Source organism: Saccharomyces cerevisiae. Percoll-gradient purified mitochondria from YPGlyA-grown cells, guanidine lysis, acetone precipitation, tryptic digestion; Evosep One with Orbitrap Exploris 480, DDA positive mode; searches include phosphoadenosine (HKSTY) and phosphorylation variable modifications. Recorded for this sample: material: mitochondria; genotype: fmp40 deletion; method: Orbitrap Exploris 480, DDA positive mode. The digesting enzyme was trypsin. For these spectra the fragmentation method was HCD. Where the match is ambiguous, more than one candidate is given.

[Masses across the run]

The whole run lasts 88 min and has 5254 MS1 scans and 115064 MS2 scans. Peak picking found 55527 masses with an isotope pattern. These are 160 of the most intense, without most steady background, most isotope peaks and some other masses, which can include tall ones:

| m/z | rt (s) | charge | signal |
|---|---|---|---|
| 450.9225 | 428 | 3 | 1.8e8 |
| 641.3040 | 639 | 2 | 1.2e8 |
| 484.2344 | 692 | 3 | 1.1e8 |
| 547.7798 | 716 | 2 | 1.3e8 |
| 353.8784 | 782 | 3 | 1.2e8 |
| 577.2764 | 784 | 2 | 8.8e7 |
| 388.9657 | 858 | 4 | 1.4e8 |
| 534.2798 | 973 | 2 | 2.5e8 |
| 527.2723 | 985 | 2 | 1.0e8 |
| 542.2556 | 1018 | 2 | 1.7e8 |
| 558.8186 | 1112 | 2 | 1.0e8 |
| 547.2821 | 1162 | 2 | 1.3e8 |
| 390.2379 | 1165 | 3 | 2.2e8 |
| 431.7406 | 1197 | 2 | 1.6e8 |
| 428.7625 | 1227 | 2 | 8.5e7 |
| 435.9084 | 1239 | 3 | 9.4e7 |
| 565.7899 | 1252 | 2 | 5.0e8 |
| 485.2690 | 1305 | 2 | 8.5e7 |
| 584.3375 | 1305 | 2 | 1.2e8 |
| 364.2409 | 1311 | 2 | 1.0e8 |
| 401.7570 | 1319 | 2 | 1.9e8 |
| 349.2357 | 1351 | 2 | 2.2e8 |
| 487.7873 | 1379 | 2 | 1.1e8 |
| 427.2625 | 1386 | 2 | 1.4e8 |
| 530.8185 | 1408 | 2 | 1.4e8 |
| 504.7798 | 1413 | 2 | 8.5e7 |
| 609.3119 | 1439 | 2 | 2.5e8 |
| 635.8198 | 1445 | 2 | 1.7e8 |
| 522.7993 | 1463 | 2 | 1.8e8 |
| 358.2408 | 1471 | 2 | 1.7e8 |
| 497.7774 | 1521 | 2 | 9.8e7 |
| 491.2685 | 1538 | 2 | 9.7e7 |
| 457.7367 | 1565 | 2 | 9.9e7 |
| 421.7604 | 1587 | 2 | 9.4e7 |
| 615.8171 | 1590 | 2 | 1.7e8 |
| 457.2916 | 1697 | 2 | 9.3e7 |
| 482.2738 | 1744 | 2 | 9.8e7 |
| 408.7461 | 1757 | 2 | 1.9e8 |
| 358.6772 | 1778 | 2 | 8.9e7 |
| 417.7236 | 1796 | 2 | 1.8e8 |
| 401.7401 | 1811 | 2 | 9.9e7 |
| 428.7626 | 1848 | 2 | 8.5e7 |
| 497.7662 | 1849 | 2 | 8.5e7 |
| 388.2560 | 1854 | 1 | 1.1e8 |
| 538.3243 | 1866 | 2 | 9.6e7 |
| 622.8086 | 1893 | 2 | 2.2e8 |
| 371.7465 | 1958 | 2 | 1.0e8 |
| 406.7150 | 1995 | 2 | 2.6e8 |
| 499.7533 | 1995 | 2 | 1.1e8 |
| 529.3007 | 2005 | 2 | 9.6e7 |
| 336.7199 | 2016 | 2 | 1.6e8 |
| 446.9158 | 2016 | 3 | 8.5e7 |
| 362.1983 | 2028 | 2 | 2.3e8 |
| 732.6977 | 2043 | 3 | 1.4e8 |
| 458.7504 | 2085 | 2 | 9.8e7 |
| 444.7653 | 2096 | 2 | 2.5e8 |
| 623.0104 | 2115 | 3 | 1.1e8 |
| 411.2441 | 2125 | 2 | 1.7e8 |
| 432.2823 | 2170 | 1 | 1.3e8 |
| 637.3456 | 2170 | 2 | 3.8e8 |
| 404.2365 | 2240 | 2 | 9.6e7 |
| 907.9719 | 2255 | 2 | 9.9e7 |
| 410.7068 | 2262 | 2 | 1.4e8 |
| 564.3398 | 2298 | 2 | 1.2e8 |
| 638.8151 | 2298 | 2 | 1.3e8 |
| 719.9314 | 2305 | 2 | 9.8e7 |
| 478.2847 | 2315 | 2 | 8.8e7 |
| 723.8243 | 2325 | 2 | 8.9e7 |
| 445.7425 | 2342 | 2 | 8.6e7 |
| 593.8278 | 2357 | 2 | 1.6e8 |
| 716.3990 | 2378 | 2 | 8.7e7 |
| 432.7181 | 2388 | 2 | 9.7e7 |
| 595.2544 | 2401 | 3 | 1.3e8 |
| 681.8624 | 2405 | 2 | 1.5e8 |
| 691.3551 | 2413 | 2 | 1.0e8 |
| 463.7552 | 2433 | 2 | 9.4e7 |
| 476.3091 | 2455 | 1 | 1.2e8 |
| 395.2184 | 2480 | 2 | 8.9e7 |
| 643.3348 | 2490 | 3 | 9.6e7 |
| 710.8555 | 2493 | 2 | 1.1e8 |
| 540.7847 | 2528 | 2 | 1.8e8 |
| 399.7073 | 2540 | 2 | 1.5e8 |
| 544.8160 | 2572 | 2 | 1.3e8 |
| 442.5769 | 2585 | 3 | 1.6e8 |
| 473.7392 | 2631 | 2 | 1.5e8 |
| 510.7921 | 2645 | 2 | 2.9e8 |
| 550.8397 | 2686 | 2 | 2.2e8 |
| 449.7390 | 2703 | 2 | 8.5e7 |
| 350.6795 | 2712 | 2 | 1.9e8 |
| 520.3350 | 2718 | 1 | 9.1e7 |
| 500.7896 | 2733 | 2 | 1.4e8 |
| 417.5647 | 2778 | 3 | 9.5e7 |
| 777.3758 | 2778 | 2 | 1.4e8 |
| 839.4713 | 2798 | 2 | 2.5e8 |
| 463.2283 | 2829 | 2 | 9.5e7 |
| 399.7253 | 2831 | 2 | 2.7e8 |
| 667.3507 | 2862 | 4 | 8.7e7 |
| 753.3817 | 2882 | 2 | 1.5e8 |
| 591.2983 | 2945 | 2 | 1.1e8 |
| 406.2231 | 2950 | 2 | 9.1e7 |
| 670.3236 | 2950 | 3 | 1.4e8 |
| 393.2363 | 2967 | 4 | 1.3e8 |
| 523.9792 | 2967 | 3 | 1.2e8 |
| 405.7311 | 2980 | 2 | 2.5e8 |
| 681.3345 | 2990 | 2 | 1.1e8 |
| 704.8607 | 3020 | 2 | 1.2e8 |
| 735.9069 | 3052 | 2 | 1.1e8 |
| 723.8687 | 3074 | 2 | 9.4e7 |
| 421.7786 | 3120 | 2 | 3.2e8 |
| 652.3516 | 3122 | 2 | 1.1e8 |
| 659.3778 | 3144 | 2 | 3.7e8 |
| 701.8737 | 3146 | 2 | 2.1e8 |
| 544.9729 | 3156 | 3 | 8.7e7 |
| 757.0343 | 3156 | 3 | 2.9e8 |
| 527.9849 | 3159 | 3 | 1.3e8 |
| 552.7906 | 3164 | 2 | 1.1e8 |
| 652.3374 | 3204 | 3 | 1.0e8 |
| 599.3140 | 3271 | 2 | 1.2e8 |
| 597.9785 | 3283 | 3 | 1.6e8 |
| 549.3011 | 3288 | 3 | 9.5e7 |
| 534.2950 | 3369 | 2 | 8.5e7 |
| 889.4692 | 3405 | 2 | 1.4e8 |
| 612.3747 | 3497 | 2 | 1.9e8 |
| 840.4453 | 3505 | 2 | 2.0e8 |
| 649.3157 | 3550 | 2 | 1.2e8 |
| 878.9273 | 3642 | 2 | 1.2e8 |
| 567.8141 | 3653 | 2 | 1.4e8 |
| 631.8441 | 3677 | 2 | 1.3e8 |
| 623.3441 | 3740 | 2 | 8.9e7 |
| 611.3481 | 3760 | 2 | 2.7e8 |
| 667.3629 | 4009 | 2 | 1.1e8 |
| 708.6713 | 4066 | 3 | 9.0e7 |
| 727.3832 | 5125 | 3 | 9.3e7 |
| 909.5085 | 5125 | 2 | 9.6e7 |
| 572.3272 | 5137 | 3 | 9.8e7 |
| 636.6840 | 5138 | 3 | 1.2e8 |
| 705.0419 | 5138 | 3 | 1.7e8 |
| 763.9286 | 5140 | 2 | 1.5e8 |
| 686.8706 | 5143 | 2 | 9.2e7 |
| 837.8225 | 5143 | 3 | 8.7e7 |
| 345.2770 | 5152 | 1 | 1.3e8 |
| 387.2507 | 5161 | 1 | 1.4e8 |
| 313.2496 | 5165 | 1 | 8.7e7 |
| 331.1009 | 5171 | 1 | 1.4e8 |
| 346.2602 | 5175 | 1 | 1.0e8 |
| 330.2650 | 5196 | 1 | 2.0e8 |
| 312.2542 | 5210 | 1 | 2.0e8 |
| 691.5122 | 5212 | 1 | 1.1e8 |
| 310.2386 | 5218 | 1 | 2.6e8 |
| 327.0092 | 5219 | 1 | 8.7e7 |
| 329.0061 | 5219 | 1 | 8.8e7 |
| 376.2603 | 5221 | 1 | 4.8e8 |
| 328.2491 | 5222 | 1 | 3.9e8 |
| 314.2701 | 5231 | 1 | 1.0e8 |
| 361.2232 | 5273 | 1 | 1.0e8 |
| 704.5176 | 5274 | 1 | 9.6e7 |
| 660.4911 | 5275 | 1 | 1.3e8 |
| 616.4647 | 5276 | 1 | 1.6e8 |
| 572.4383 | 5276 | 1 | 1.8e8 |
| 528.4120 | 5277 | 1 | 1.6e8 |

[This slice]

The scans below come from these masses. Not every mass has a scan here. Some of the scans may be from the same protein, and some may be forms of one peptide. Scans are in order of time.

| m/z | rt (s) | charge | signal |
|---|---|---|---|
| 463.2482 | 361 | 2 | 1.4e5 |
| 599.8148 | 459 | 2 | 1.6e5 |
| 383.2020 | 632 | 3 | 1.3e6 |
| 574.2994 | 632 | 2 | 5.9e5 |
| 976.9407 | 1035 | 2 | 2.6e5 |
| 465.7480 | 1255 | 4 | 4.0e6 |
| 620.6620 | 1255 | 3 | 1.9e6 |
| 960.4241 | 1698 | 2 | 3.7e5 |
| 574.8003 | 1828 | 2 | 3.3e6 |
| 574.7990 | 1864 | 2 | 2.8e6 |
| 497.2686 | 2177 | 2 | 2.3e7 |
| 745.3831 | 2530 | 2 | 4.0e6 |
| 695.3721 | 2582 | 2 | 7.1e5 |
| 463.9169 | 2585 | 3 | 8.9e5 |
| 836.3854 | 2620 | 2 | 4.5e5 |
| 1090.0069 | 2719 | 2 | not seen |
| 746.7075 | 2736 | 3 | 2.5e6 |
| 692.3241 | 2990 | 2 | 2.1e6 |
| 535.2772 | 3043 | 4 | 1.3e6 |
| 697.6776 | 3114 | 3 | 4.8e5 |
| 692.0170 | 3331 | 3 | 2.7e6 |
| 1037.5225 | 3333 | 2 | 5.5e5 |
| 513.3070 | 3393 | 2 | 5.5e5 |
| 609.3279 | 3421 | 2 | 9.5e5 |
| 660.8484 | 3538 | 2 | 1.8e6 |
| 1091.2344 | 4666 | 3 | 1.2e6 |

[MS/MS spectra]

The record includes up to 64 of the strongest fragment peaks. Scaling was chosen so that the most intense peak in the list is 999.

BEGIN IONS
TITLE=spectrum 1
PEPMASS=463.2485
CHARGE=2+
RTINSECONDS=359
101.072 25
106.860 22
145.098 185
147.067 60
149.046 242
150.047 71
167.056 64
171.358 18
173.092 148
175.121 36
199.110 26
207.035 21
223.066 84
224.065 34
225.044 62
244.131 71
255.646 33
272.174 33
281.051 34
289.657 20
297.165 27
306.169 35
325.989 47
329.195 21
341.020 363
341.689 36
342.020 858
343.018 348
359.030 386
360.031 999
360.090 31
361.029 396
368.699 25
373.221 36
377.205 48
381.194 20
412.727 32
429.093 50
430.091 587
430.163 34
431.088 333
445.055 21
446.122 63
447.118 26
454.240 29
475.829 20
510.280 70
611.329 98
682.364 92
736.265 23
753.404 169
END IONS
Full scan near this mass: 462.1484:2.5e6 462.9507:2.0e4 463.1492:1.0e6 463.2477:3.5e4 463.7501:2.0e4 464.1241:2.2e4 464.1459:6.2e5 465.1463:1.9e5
Best match: TAAATHTPR, 99%
From: Succinate dehydrogenase [ubiquinone] iron-sulfur subunit, mitochondrial (SDH2, P21801)
What each peak is: a2+ (145.098) | y7+ (753.404) | b2+ (173.092) | y5+ (611.329) | y6+ (682.364) | b3+ (244.131) | y4+ (510.280) | y7++ (377.205) | y6++ (341.689) | y3+ (373.221) | y1+ (175.121) | y5++ (306.169) | y4++ (255.646) | y2+ (272.174) | y8++ (412.727) | precursor-H2O++ (454.240) | y5-H2O++ (297.165) | y7-NH3++ (368.699)

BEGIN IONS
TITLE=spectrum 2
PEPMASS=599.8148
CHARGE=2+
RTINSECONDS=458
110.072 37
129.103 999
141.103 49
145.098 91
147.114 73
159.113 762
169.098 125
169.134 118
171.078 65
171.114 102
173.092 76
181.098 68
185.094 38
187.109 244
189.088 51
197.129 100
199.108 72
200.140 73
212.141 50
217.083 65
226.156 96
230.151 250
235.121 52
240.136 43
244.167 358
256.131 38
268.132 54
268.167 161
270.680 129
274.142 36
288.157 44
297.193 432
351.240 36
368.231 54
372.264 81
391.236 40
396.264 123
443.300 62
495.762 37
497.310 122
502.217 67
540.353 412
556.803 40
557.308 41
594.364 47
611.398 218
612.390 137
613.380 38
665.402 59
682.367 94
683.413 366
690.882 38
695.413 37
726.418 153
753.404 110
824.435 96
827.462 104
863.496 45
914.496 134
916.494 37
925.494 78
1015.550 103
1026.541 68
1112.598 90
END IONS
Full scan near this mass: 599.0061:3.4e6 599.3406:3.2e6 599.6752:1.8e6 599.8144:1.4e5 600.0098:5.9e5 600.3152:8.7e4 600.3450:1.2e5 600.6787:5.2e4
Relative to scan 1, this peptide measures about 273.13 Da heavier. Shared peaks include that scan's b2+, y6+ and y7+.
Best match: TATTAAATHTPR, 55% / none of these, 45%
From: Succinate dehydrogenase [ubiquinone] iron-sulfur subunit, mitochondrial (SDH2, P21801), if the peptide is right
What each peak is: y7+ (753.404) | y8+ (824.435) | y6+ (682.367) | a2+ (145.098) | y9+ (925.494) | b2+ (173.092) | y10+ (1026.541) | b3-H2O+ (256.131) | Imm-H (110.072) | b3+ (274.142)

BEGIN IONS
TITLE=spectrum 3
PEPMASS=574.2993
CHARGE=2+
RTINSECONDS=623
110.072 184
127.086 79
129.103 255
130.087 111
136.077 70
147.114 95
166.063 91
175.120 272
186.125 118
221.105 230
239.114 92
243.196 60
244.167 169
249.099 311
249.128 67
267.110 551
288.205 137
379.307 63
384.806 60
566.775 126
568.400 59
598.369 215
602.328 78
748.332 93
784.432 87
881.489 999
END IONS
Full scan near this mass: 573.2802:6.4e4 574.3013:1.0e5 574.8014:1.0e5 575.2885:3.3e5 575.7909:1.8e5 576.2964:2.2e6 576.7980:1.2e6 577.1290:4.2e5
Best match: EHPGEPNVIR, 99%
From: [Pyruvate dehydrogenase [acetyl-transferring]]-phosphatase 1, mitochondrial (PTC5, Q12511)
What each peak is: y8+ (881.489) | b2+ (267.110) | b2-H2O+ (249.099) | y1+ (175.120) | y5+ (598.369) | Imm-H (110.072) | y2+ (288.205) | a2+ (239.114) | y7+ (784.432)

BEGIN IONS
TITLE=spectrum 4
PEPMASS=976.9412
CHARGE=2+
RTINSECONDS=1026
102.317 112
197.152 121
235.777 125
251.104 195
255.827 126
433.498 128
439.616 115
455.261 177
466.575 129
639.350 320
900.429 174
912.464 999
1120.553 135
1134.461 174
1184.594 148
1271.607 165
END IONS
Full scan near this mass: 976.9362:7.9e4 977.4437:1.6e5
Best match: DYSTNTSGNINM[Oxidation]PSPNPK, 90%
From: [Pyruvate dehydrogenase [acetyl-transferring]]-phosphatase 1, mitochondrial (PTC5, Q12511)
What each peak is: y6+ (639.350) | a2+ (251.104) | y4+ (455.261) | y8+ (900.429) | y12+ (1271.607) | y11+ (1184.594)

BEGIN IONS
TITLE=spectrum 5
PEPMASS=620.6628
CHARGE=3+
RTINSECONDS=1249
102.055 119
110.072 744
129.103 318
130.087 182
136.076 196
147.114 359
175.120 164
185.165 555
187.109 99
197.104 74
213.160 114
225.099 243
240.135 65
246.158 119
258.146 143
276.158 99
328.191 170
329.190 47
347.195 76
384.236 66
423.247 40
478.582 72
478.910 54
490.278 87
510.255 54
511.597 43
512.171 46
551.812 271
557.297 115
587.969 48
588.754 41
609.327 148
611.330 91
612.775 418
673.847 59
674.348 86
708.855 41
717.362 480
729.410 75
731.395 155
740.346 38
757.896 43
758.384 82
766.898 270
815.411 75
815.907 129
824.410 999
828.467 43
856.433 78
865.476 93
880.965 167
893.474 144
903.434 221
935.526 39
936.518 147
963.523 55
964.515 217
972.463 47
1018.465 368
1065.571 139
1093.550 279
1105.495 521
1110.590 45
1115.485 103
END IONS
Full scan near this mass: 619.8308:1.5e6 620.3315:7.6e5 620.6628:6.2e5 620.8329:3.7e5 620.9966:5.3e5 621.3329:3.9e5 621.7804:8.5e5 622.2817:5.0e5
Best match: VIDVSEDKEAQRPAFR, 99%
From: [Pyruvate dehydrogenase [acetyl-transferring]]-phosphatase 1, mitochondrial (PTC5, Q12511)
What each peak is: y14++ (824.410) | a2+ (185.165) | y12++ (717.362) | y9++ (551.812) | y13++ (766.898) | b3+ (328.191) | y15++ (880.965) | y1+ (175.120) | y10++ (609.327) | y14-NH3++ (815.907) | Imm-E (102.055) | b2+ (213.160) | y4+ (490.278) | y11++ isotope (674.348) | y13-NH3++ (758.384) | y14-H2O++ (815.411) | y11++ (673.847) | y13-H2O++ (757.896) | y12-NH3++ (708.855) | y7++ (423.247) | b7-H2O+ (740.346)

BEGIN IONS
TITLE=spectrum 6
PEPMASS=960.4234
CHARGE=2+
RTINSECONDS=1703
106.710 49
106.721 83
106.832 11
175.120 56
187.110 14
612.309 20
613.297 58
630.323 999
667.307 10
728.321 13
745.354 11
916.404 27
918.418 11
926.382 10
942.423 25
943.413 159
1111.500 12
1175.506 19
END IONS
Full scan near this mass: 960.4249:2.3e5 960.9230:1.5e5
Best match: SVIDESNPTYM[Oxidation]GQYN[Deamidated]GK, 45% / none of these, 55%
From: Transaminated amino acid decarboxylase (ARO10, Q06408), if the peptide is right
What each peak is: y10+ (1175.506) | b2+ (187.110) | b7-NH3+ (728.321) | y10-CH4SO+ (1111.500) | y6+ (667.307)

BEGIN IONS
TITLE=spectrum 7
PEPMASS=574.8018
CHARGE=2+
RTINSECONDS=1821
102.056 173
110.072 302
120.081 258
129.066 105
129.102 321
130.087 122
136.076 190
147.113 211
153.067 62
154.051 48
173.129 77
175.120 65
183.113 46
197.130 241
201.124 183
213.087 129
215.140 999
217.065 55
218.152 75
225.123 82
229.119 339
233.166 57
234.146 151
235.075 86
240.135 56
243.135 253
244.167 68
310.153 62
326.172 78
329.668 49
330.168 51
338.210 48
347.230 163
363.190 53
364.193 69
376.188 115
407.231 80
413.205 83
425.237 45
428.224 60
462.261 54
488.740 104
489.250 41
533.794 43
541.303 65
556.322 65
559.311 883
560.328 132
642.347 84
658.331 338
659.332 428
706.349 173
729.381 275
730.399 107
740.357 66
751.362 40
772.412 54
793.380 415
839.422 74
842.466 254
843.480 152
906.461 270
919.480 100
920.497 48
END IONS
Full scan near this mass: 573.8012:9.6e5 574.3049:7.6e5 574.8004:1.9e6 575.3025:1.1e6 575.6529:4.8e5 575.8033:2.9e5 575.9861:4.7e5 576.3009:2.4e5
Best match: EILSM[Oxidation]PDLSK, 99%
From: Succinate dehydrogenase assembly factor 2, mitochondrial (SDH5, Q08230)
What each peak is: a2+ (215.140) | y5+ (559.311) | y7+ (793.380) | DL internal (229.119) | y1-H2O+ (129.102) | y7-CH4SO+ (729.381) | y8+ (906.461) | y8-CH4SO+ (842.466) | b2+ (243.135) | y1+ (147.113) | LS internal (201.124) | y6+ (706.349) | a1+ (102.056) | y3+ (347.230) | y2+ (234.146) | PD internal (213.087) | y1-NH3+ (130.087) | SM[Oxidation] internal (235.075) | y6-CH4SO+ (642.347) | PDLS internal (413.205) | b2-H2O+ (225.123) | PDL internal (326.172) | LS-CO internal (173.129) | y5-H2O+ (541.303) | SM[Oxidation]-H2O internal (217.065) | y4+ (462.261) | b3-H2O+ (338.210) | LS-H2O internal (183.113) | b4-H2O+ (425.237)

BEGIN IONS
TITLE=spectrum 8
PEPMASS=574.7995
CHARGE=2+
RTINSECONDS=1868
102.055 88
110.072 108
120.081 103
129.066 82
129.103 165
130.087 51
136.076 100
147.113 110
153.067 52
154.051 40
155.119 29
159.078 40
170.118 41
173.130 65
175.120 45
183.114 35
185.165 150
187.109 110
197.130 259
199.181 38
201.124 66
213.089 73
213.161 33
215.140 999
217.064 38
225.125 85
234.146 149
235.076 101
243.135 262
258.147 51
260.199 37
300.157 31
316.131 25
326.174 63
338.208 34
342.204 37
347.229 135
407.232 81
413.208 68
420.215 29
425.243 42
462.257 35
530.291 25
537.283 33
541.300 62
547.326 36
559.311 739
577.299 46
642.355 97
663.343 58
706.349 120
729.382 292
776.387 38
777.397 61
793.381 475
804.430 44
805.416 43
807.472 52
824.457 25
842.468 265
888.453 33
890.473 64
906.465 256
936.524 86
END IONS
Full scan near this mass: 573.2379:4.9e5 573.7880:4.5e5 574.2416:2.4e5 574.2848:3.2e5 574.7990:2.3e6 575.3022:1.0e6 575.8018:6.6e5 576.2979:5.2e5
The same precursor as scan 7. Shared peaks include that scan's y1+, y2+, y3+, y4+, y5+, y6+, y7+ and y8+.
Best match: EILSM[Oxidation]PDLSK, 99%
From: Succinate dehydrogenase assembly factor 2, mitochondrial (SDH5, Q08230)
What each peak is: a2+ (215.140) | y5+ (559.311) | y7+ (793.381) | y7-CH4SO+ (729.382) | y8-CH4SO+ (842.468) | b2+ (243.135) | y8+ (906.465) | y1-H2O+ (129.103) | y2+ (234.146) | y3+ (347.229) | y6+ (706.349) | y1+ (147.113) | SM[Oxidation] internal (235.076) | a1+ (102.055) | b2-H2O+ (225.125) | PD internal (213.089) | PDLS internal (413.208) | LS internal (201.124) | LS-CO internal (173.130) | PDL internal (326.174) | y5-H2O+ (541.300) | y1-NH3+ (130.087) | b4-H2O+ (425.243) | SM[Oxidation]-H2O internal (217.064) | y4+ (462.257) | LS-H2O internal (183.114) | b3-H2O+ (338.208) | y8-H2O+ (888.453)

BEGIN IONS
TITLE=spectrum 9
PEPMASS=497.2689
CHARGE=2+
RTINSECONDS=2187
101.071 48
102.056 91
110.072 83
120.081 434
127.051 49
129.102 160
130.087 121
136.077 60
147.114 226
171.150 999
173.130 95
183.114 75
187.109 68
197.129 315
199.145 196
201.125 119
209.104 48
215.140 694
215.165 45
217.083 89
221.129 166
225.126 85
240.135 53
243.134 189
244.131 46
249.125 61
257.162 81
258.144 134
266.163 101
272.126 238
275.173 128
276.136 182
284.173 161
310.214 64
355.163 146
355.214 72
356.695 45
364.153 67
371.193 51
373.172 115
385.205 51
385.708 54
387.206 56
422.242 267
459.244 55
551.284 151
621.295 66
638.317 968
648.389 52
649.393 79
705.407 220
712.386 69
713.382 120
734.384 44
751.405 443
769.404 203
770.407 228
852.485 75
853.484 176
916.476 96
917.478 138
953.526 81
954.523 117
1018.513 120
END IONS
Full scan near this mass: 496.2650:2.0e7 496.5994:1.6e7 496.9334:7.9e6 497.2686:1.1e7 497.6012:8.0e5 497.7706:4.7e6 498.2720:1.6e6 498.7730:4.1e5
Best match: ELISEFQK, 99%
From: Elongation factor G, mitochondrial (MEF1, P25039)
What each peak is: y5+ (638.317) | a2+ (215.140) | y6+ (751.405) | Imm-F (120.081) | y3+ (422.242) | y1+ (147.114) | b2+ (243.134) | y1-H2O+ (129.102) | y4+ (551.284) | y2-NH3+ (258.144) | y2+ (275.173) | y1-NH3+ (130.087) | a1+ (102.056) | b2-H2O+ (225.126) | y2-H2O+ (257.162) | SEF internal (364.153) | y5-NH3+ (621.295) | Imm-Q (101.071)

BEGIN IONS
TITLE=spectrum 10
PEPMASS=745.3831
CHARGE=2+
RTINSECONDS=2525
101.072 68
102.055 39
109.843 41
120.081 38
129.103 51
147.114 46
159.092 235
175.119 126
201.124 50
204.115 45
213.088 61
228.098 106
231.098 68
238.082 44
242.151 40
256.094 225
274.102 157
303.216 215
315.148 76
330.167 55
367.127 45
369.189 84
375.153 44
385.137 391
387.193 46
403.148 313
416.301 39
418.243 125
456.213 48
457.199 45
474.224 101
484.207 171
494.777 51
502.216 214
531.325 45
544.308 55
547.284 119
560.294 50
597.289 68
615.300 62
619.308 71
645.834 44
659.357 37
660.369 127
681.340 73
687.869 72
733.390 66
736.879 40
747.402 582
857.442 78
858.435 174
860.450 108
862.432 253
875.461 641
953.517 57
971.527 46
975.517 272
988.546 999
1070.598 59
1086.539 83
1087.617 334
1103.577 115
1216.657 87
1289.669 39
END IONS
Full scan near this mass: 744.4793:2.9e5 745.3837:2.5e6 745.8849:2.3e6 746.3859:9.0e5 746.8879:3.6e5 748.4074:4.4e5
Best match: DGTEVLQSIEDRK, 99%
From: Succinate dehydrogenase [ubiquinone] iron-sulfur subunit, mitochondrial (SDH2, P21801)
What each peak is: y8+ (988.546) | y7+ (875.461) | y6+ (747.402) | b4-H2O+ (385.137) | y9+ (1087.617) | b4+ (403.148) | b3-H2O+ (256.094) | y2+ (303.216) | b5+ (502.216) | y7-NH3+ (858.435) | b5-H2O+ (484.207) | b3+ (274.102) | y5+ (660.369) | y3+ (418.243) | y4+ (547.284) | a5+ (474.224) | y10+ (1216.657) | y12++ (687.869) | TE internal (231.098) | Imm-Q (101.072) | b6-H2O+ (597.289) | b6+ (615.300) | TE-H2O internal (213.088) | y9-NH3+ (1070.598) | y9++ (544.308) | TEV internal (330.167) | y1-H2O+ (129.103) | y8++ (494.777) | SI internal (201.124) | y8-NH3+ (971.527) | y1+ (147.114) | a4+ (375.153) | LQ internal (242.151) | Imm-E (102.055) | y11++ (659.357)

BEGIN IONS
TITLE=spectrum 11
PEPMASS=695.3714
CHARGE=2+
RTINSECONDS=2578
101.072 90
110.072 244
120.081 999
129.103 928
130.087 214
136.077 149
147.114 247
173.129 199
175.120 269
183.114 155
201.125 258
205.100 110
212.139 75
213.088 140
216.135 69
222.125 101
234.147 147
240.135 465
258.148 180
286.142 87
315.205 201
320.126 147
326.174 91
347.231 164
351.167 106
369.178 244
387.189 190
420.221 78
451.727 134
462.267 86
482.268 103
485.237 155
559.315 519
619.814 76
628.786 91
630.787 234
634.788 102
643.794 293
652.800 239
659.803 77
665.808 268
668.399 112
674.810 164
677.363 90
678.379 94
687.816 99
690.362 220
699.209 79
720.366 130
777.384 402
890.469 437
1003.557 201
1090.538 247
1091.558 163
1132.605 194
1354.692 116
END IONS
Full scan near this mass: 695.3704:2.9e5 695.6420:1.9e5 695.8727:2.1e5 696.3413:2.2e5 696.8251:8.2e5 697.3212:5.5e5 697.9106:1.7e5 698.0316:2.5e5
Against scan 7, this peptide measures about 241.14 Da heavier. Recurring here: scan 7's y1+, y2+, y3+, y4+ and y5+.
Best match: EKEILSMPDLSK, 99%
From: Succinate dehydrogenase assembly factor 2, mitochondrial (SDH5, Q08230)
What each peak is: y1-H2O+ (129.103) | y5+ (559.315) | b2-H2O+ (240.135) | y8+ (890.469) | y7+ (777.384) | y1+ (147.114) | b3-H2O+ (369.178) | y6+ (690.362) | y1-NH3+ (130.087) | y9+ (1003.557) | y10+ (1132.605) | b3+ (387.189) | b2+ (258.148) | y3+ (347.231) | y2+ (234.147) | b4-H2O+ (482.268) | PDL internal (326.174) | y4+ (462.267) | y2-H2O+ (216.135)

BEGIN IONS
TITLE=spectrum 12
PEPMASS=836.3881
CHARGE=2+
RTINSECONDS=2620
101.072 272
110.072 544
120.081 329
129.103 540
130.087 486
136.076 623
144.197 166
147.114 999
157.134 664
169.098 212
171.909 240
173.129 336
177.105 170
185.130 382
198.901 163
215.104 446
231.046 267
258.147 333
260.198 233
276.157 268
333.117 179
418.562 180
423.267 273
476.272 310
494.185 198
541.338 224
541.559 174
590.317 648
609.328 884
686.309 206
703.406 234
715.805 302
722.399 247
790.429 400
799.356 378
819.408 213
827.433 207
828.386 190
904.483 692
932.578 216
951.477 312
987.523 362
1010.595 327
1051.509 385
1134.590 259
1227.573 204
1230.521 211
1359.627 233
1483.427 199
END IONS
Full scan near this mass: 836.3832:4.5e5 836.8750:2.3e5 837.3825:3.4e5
Best match: VDSDGFM[Oxidation]NSLNSIEK, 99%
From: Acyl-protein thioesterase 1 (YLR118C, Q12354)
What each peak is: y1+ (147.114) | y8+ (904.483) | y5+ (590.317) | y1-H2O+ (129.103) | y1-NH3+ (130.087) | b2+ (215.104) | y7+ (790.429) | y9+ (1051.509) | y2-H2O+ (258.147) | Imm-F (120.081) | y4+ (476.272) | y2+ (276.157) | y10-CH4SO+ (1134.590) | y6+ (703.406)

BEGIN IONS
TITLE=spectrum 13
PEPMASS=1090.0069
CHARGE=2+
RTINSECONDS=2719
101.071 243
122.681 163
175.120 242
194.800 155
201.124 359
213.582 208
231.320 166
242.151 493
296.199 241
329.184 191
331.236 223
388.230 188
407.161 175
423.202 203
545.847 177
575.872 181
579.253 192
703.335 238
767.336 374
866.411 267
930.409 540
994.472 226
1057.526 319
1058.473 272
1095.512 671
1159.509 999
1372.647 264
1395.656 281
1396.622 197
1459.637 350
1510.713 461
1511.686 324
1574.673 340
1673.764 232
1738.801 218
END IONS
Best match: LSLQYDSNVTQYTNETM[Oxidation]R, 99%
From: Transaminated amino acid decarboxylase (ARO10, Q06408)
What each peak is: y9+ (1159.509) | y9-CH4SO+ (1095.512) | y7+ (930.409) | LQ internal (242.151) | y6+ (767.336) | b2+ (201.124) | y12+ (1459.637) | y13+ (1574.673) | b12-NH3+ (1395.656) | y8+ (1058.473) | Imm-Q (101.071) | y1+ (175.120) | b3-H2O+ (296.199) | b6-NH3+ (703.335) | b15-H2O+ (1738.801) | y3+ (423.202) | SLQ internal (329.184) | QYD internal (407.161)

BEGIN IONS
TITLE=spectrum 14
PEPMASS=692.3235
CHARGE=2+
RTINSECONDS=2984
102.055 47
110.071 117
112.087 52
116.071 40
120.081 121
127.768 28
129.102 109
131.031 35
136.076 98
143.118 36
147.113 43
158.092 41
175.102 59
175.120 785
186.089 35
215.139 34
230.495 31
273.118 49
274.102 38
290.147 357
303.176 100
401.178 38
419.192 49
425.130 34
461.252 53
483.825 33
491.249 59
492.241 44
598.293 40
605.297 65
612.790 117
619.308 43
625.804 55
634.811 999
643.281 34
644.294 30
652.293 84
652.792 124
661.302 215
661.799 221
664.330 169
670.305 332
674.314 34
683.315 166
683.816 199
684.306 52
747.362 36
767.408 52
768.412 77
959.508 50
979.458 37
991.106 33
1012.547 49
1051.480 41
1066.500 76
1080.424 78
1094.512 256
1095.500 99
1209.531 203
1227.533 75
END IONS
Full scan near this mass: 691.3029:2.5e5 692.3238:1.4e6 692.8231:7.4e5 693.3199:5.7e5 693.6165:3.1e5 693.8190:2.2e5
Best match: DGTEVLQSIEDR + a sodium ion in place of a proton (+21.982 Da) (site open), 90%
From: Succinate dehydrogenase [ubiquinone] iron-sulfur subunit, mitochondrial (SDH2, P21801)
What each peak is: y11++ (634.811) | y1+ (175.120) | y2+ (290.147) | b10+ (1094.512) | b11+ (1209.531) | precursor-NH3++ (683.816) | precursor-H2O++ (683.315) | y11-H2O++ (625.804) | Imm-R-NH3 (112.087) | y3+ (419.192) | y2-NH3+ (273.118) | Imm-E (102.055) | y5+ (619.308) | y1-NH3+ (158.092) | y3-H2O+ (401.178) | b3+ (274.102) | y6+ (747.362) | b4+ (425.130)

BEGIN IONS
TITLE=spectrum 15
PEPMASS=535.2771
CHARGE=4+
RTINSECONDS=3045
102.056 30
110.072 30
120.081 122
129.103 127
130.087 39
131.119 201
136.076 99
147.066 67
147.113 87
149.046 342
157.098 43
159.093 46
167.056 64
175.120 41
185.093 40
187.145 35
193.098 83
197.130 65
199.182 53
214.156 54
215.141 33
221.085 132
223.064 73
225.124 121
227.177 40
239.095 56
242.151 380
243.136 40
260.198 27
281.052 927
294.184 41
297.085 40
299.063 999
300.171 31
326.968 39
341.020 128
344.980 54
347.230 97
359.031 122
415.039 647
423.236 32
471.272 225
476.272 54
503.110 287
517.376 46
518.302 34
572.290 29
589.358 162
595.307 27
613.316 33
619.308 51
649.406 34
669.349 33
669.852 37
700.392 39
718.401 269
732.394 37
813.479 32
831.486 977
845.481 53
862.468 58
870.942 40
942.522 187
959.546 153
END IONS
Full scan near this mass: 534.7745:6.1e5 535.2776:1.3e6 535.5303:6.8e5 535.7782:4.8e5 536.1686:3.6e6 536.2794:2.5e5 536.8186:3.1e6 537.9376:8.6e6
Best match: ITSPSVTDHGGHNWLIFTR, 90%
From: Cytochrome b termination protein 1 (CBT1, P36038)
What each peak is: Imm-F (120.081) | b2-H2O+ (197.130) | Imm-W (159.093) | y1+ (175.120) | y11++ isotope (669.852) | a2+ (187.145) | y5+ (649.406) | b2+ (215.141) | y11++ (669.349) | y3+ (423.236) | Imm-H (110.072)

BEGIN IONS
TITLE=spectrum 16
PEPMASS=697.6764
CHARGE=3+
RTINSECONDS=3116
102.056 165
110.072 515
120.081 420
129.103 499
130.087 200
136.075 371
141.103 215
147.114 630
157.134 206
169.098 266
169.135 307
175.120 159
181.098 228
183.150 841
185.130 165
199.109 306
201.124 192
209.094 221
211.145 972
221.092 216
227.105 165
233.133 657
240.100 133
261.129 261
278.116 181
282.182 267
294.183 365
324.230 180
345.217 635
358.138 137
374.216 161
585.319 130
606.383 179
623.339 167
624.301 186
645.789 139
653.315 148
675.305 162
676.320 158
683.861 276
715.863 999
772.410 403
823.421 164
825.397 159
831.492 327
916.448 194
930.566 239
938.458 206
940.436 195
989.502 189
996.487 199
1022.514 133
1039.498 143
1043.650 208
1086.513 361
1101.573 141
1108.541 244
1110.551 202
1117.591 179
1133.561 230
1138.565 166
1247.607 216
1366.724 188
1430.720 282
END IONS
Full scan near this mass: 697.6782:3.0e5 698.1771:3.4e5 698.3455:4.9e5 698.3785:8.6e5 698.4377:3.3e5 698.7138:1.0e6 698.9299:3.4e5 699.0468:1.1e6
Best match: M[Oxidation]LINDGAIHAVDSN[Deamidated]ELSFK, 95%
From: Elongation factor G, mitochondrial (MEF1, P25039)
What each peak is: a2+ (233.133) | y1+ (147.114) | Imm-H (110.072) | y1-H2O+ (129.103) | Imm-F (120.081) | y2+ (294.183) | b2+ (261.129) | b11-H2O+ (1133.561) | y11+ (1247.607) | y10+ (1110.551) | y1-NH3+ (130.087) | y8+ (940.436) | y11++ (624.301) | y5+ (623.339) | Imm-E (102.056) | b3+ (374.216) | y7+ (825.397) | y9+ (1039.498) | NDGA internal (358.138)

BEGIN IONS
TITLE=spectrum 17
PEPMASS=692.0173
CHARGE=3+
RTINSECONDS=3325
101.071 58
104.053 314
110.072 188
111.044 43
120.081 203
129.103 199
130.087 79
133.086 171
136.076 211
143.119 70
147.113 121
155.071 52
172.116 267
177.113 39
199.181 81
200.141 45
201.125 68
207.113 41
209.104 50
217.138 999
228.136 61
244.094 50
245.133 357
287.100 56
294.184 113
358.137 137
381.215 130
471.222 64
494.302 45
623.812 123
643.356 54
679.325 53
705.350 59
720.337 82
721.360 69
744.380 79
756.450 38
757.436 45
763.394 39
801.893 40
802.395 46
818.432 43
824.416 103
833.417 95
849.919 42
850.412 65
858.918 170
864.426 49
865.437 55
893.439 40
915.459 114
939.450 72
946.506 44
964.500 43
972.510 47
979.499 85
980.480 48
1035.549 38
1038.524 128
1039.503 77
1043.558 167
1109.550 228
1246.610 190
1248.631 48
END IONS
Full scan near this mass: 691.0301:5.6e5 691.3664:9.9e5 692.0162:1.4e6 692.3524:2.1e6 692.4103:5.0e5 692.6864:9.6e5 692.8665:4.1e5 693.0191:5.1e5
Best match: MLINDGAIHAVDSNELSFK, 99%
From: Elongation factor G, mitochondrial (MEF1, P25039)
What each peak is: a2+ (217.138) | b2+ (245.133) | Imm-M (104.053) | y10+ (1109.550) | Imm-F (120.081) | y1-H2O+ (129.103) | y11+ (1246.610) | Imm-H (110.072) | y16++ (858.918) | NDGA internal (358.137) | y3+ (381.215) | y9+ (1038.524) | y11++ (623.812) | y1+ (147.113) | y17++ (915.459) | y2+ (294.184) | y7+ (824.416) | y14++ (744.380) | y1-NH3+ (130.087) | y8+ (939.450) | LS internal (201.125) | y16-NH3++ (850.412) | IN internal (228.136) | NDG internal (287.100) | NE internal (244.094) | HA internal (209.104) | y15++ isotope (802.395) | y4+ (494.302) | IN-CO internal (200.141) | y16-H2O++ (849.919) | y15++ (801.893)

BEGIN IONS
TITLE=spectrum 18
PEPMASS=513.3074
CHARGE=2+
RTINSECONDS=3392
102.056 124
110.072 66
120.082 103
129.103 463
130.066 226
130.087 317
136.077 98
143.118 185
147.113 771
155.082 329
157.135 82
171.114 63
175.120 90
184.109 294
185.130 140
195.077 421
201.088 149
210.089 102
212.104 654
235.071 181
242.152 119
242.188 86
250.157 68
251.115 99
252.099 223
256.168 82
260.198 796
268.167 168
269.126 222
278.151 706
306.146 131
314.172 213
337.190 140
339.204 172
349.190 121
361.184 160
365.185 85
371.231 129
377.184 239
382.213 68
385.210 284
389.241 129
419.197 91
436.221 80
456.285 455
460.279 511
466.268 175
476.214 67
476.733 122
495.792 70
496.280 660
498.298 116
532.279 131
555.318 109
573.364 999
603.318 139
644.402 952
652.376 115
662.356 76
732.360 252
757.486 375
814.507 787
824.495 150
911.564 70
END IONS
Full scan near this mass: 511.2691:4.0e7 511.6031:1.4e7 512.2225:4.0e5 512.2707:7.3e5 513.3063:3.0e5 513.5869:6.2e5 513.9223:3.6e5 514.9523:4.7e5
Best match: NPGLAIAEIK, 99%
From: Succinate dehydrogenase [ubiquinone] iron-sulfur subunit, mitochondrial (SDH2, P21801)
What each peak is: y5+ (573.364) | y6+ (644.402) | y2+ (260.198) | y8+ (814.507) | y1+ (147.113) | b2+ (212.104) | y4+ (460.279) | y1-H2O+ (129.103) | y9++ (456.285) | b2-NH3+ (195.077) | y7+ (757.486) | PG internal (155.082) | y1-NH3+ (130.087) | a2+ (184.109) | AIAE internal (385.210) | b3-NH3+ (252.099) | b3+ (269.126) | IAE internal (314.172) | GL-CO internal (143.118) | PGLA internal (339.204) | PGL internal (268.167) | AE internal (201.088) | LA internal (185.130) | y3+ (389.241) | y3-H2O+ (371.231) | Imm-E (102.056) | GLA internal (242.152) | b3-H2O+ (251.115) | y2-H2O+ (242.188) | b4-NH3+ (365.185) | AIA internal (256.168) | LA-CO internal (157.135) | b5-NH3+ (436.221) | y9+ (911.564) | b4+ (382.213) | GL internal (171.114)

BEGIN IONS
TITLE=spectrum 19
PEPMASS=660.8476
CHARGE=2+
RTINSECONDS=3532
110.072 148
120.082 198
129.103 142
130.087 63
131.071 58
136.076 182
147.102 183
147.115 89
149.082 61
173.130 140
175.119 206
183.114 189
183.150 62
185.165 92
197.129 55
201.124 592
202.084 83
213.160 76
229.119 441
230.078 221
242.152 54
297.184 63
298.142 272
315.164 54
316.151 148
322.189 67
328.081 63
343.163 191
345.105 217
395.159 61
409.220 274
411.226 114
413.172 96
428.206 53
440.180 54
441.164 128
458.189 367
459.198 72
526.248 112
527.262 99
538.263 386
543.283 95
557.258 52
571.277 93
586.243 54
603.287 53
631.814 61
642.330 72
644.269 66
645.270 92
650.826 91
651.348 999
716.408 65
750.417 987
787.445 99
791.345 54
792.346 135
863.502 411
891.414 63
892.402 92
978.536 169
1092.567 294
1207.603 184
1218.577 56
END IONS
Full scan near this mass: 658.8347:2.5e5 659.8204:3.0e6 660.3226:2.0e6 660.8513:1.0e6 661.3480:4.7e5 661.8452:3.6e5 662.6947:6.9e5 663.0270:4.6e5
Best match: LDNDLVIESFR, 99%
From: [Pyruvate dehydrogenase [acetyl-transferring]]-phosphatase 1, mitochondrial (PTC5, Q12511)
What each peak is: y5+ (651.348) | y6+ (750.417) | a2+ (201.124) | b2+ (229.119) | y7+ (863.502) | y4+ (538.263) | b4+ (458.189) | y9+ (1092.567) | y3+ (409.220) | DN internal (230.078) | DND internal (345.105) | y1+ (175.119) | Imm-F (120.082) | b3+ (343.163) | y10+ (1207.603) | y8+ (978.536) | b4-NH3+ (441.164) | a5+ (543.283) | b5+ (571.277) | LV-CO internal (185.165) | DN-CO internal (202.084) | LV internal (213.160) | y2+ (322.189) | b4-H2O+ (440.180) | a3+ (315.164)

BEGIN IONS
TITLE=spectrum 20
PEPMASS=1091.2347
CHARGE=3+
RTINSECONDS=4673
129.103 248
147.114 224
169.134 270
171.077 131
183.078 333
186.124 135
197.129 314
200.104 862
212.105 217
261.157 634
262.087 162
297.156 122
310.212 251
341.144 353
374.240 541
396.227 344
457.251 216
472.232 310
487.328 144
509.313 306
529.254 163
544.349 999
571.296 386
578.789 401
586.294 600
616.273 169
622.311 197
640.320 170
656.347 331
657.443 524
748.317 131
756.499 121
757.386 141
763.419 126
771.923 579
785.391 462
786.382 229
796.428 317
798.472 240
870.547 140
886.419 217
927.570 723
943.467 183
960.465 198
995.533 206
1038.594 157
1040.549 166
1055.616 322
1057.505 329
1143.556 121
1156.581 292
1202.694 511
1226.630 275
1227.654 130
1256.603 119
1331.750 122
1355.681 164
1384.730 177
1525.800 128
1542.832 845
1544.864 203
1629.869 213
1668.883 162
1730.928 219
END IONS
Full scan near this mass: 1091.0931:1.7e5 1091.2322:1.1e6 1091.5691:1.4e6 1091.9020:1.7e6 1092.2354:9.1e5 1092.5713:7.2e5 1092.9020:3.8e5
Best match: AQPVIM[Oxidation]EPIM[Oxidation]NVSVTSPNEFQGNVIGLLNK, 99%
From: Elongation factor G, mitochondrial (MEF1, P25039)
What each peak is: y5+ (544.349) | b2+ (200.104) | y14+ (1542.832) | y9+ (927.570) | y2+ (261.157) | PVIM[Oxidation]E internal (586.294) | y14++ (771.923) | y3+ (374.240) | y6+ (657.443) | y11+ (1202.694) | b7+ (785.391) | PIM[Oxidation]NV internal (571.296) | b4+ (396.227) | b2-NH3+ (183.078) | b6+ (656.347) | y10+ (1055.616) | PV internal (197.129) | b5+ (509.313) | PV-CO internal (169.134) | PVI internal (310.212) | y1-H2O+ (129.103) | y1+ (147.114) | y16+ (1730.928) | PN internal (212.105) | PVIM[Oxidation] internal (457.251) | y15+ (1629.869) | b9+ (995.533) | PNEFQ internal (616.273) | b12+ (1355.681) | M[Oxidation]N internal (262.087) | y10-NH3+ (1038.594) | y4+ (487.328) | y8+ (870.547) | y14-NH3+ (1525.800) | y14-NH3++ (763.419) | b3+ (297.156) | y12+ (1331.750) | y7+ (756.499) | b11+ (1256.603)

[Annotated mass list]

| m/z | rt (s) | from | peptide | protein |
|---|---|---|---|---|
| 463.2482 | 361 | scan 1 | TAAATHTPR | SDH2 |
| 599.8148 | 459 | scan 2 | TATTAAATHTPR (uncertain) | SDH2, if the peptide is right |
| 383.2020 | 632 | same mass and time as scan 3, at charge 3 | EHPGEPNVIR | PTC5 |
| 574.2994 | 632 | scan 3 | EHPGEPNVIR | PTC5 |
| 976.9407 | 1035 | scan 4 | DYSTNTSGNINM[Oxidation]PSPNPK | PTC5 |
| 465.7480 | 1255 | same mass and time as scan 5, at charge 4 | VIDVSEDKEAQRPAFR | PTC5 |
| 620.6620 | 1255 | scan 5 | VIDVSEDKEAQRPAFR | PTC5 |
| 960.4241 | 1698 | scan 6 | SVIDESNPTYM[Oxidation]GQYN[Deamidated]GK (only a guess) | ARO10, if the peptide is right |
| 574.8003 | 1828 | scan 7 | EILSM[Oxidation]PDLSK | SDH5 |
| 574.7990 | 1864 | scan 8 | EILSM[Oxidation]PDLSK | SDH5 |
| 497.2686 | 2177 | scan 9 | ELISEFQK | MEF1 |
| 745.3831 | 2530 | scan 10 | DGTEVLQSIEDRK | SDH2 |
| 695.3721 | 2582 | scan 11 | EKEILSMPDLSK | SDH5 |
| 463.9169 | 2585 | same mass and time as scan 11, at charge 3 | EKEILSMPDLSK | SDH5 |
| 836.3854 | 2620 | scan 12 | VDSDGFM[Oxidation]NSLNSIEK | YLR118C |
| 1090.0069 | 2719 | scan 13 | LSLQYDSNVTQYTNETM[Oxidation]R | ARO10 |
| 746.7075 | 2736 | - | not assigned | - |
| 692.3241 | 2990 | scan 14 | DGTEVLQSIEDR + a sodium ion in place of a proton (+21.982 Da) (site open) | SDH2 |
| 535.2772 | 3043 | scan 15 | ITSPSVTDHGGHNWLIFTR | CBT1 |
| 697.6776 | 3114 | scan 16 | M[Oxidation]LINDGAIHAVDSN[Deamidated]ELSFK | MEF1 |
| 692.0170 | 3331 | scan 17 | MLINDGAIHAVDSNELSFK | MEF1 |
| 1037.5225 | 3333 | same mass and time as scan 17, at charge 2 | MLINDGAIHAVDSNELSFK | MEF1 |
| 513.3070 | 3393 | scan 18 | NPGLAIAEIK | SDH2 |
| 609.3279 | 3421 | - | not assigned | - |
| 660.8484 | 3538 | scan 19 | LDNDLVIESFR | PTC5 |
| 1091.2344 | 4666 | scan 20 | AQPVIM[Oxidation]EPIM[Oxidation]NVSVTSPNEFQGNVIGLLNK | MEF1 |

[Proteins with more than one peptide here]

- Scans 1, 10, 14 and 18: 4 peptides of Succinate dehydrogenase [ubiquinone] iron-sulfur subunit, mitochondrial (SDH2, P21801). These scans cover residues 24-32, 159-171 and 251-260 of its 266 residues. Scan 2 may belong here too.
- Scans 3, 4, 5 and 19: 4 peptides of [Pyruvate dehydrogenase [acetyl-transferring]]-phosphatase 1, mitochondrial (PTC5, Q12511). These scans cover residues 91-108, 250-260, 339-348 and 462-477 of its 572 residues.
- Scans 7, 8 and 11: 2 peptides of Succinate dehydrogenase assembly factor 2, mitochondrial (SDH5, Q08230). These scans cover residues 149-160 of its 162 residues.
- Scans 9, 16, 17 and 20: 3 peptides of Elongation factor G, mitochondrial (MEF1, P25039). These scans cover residues 628-646, 660-689 and 749-756 of its 761 residues.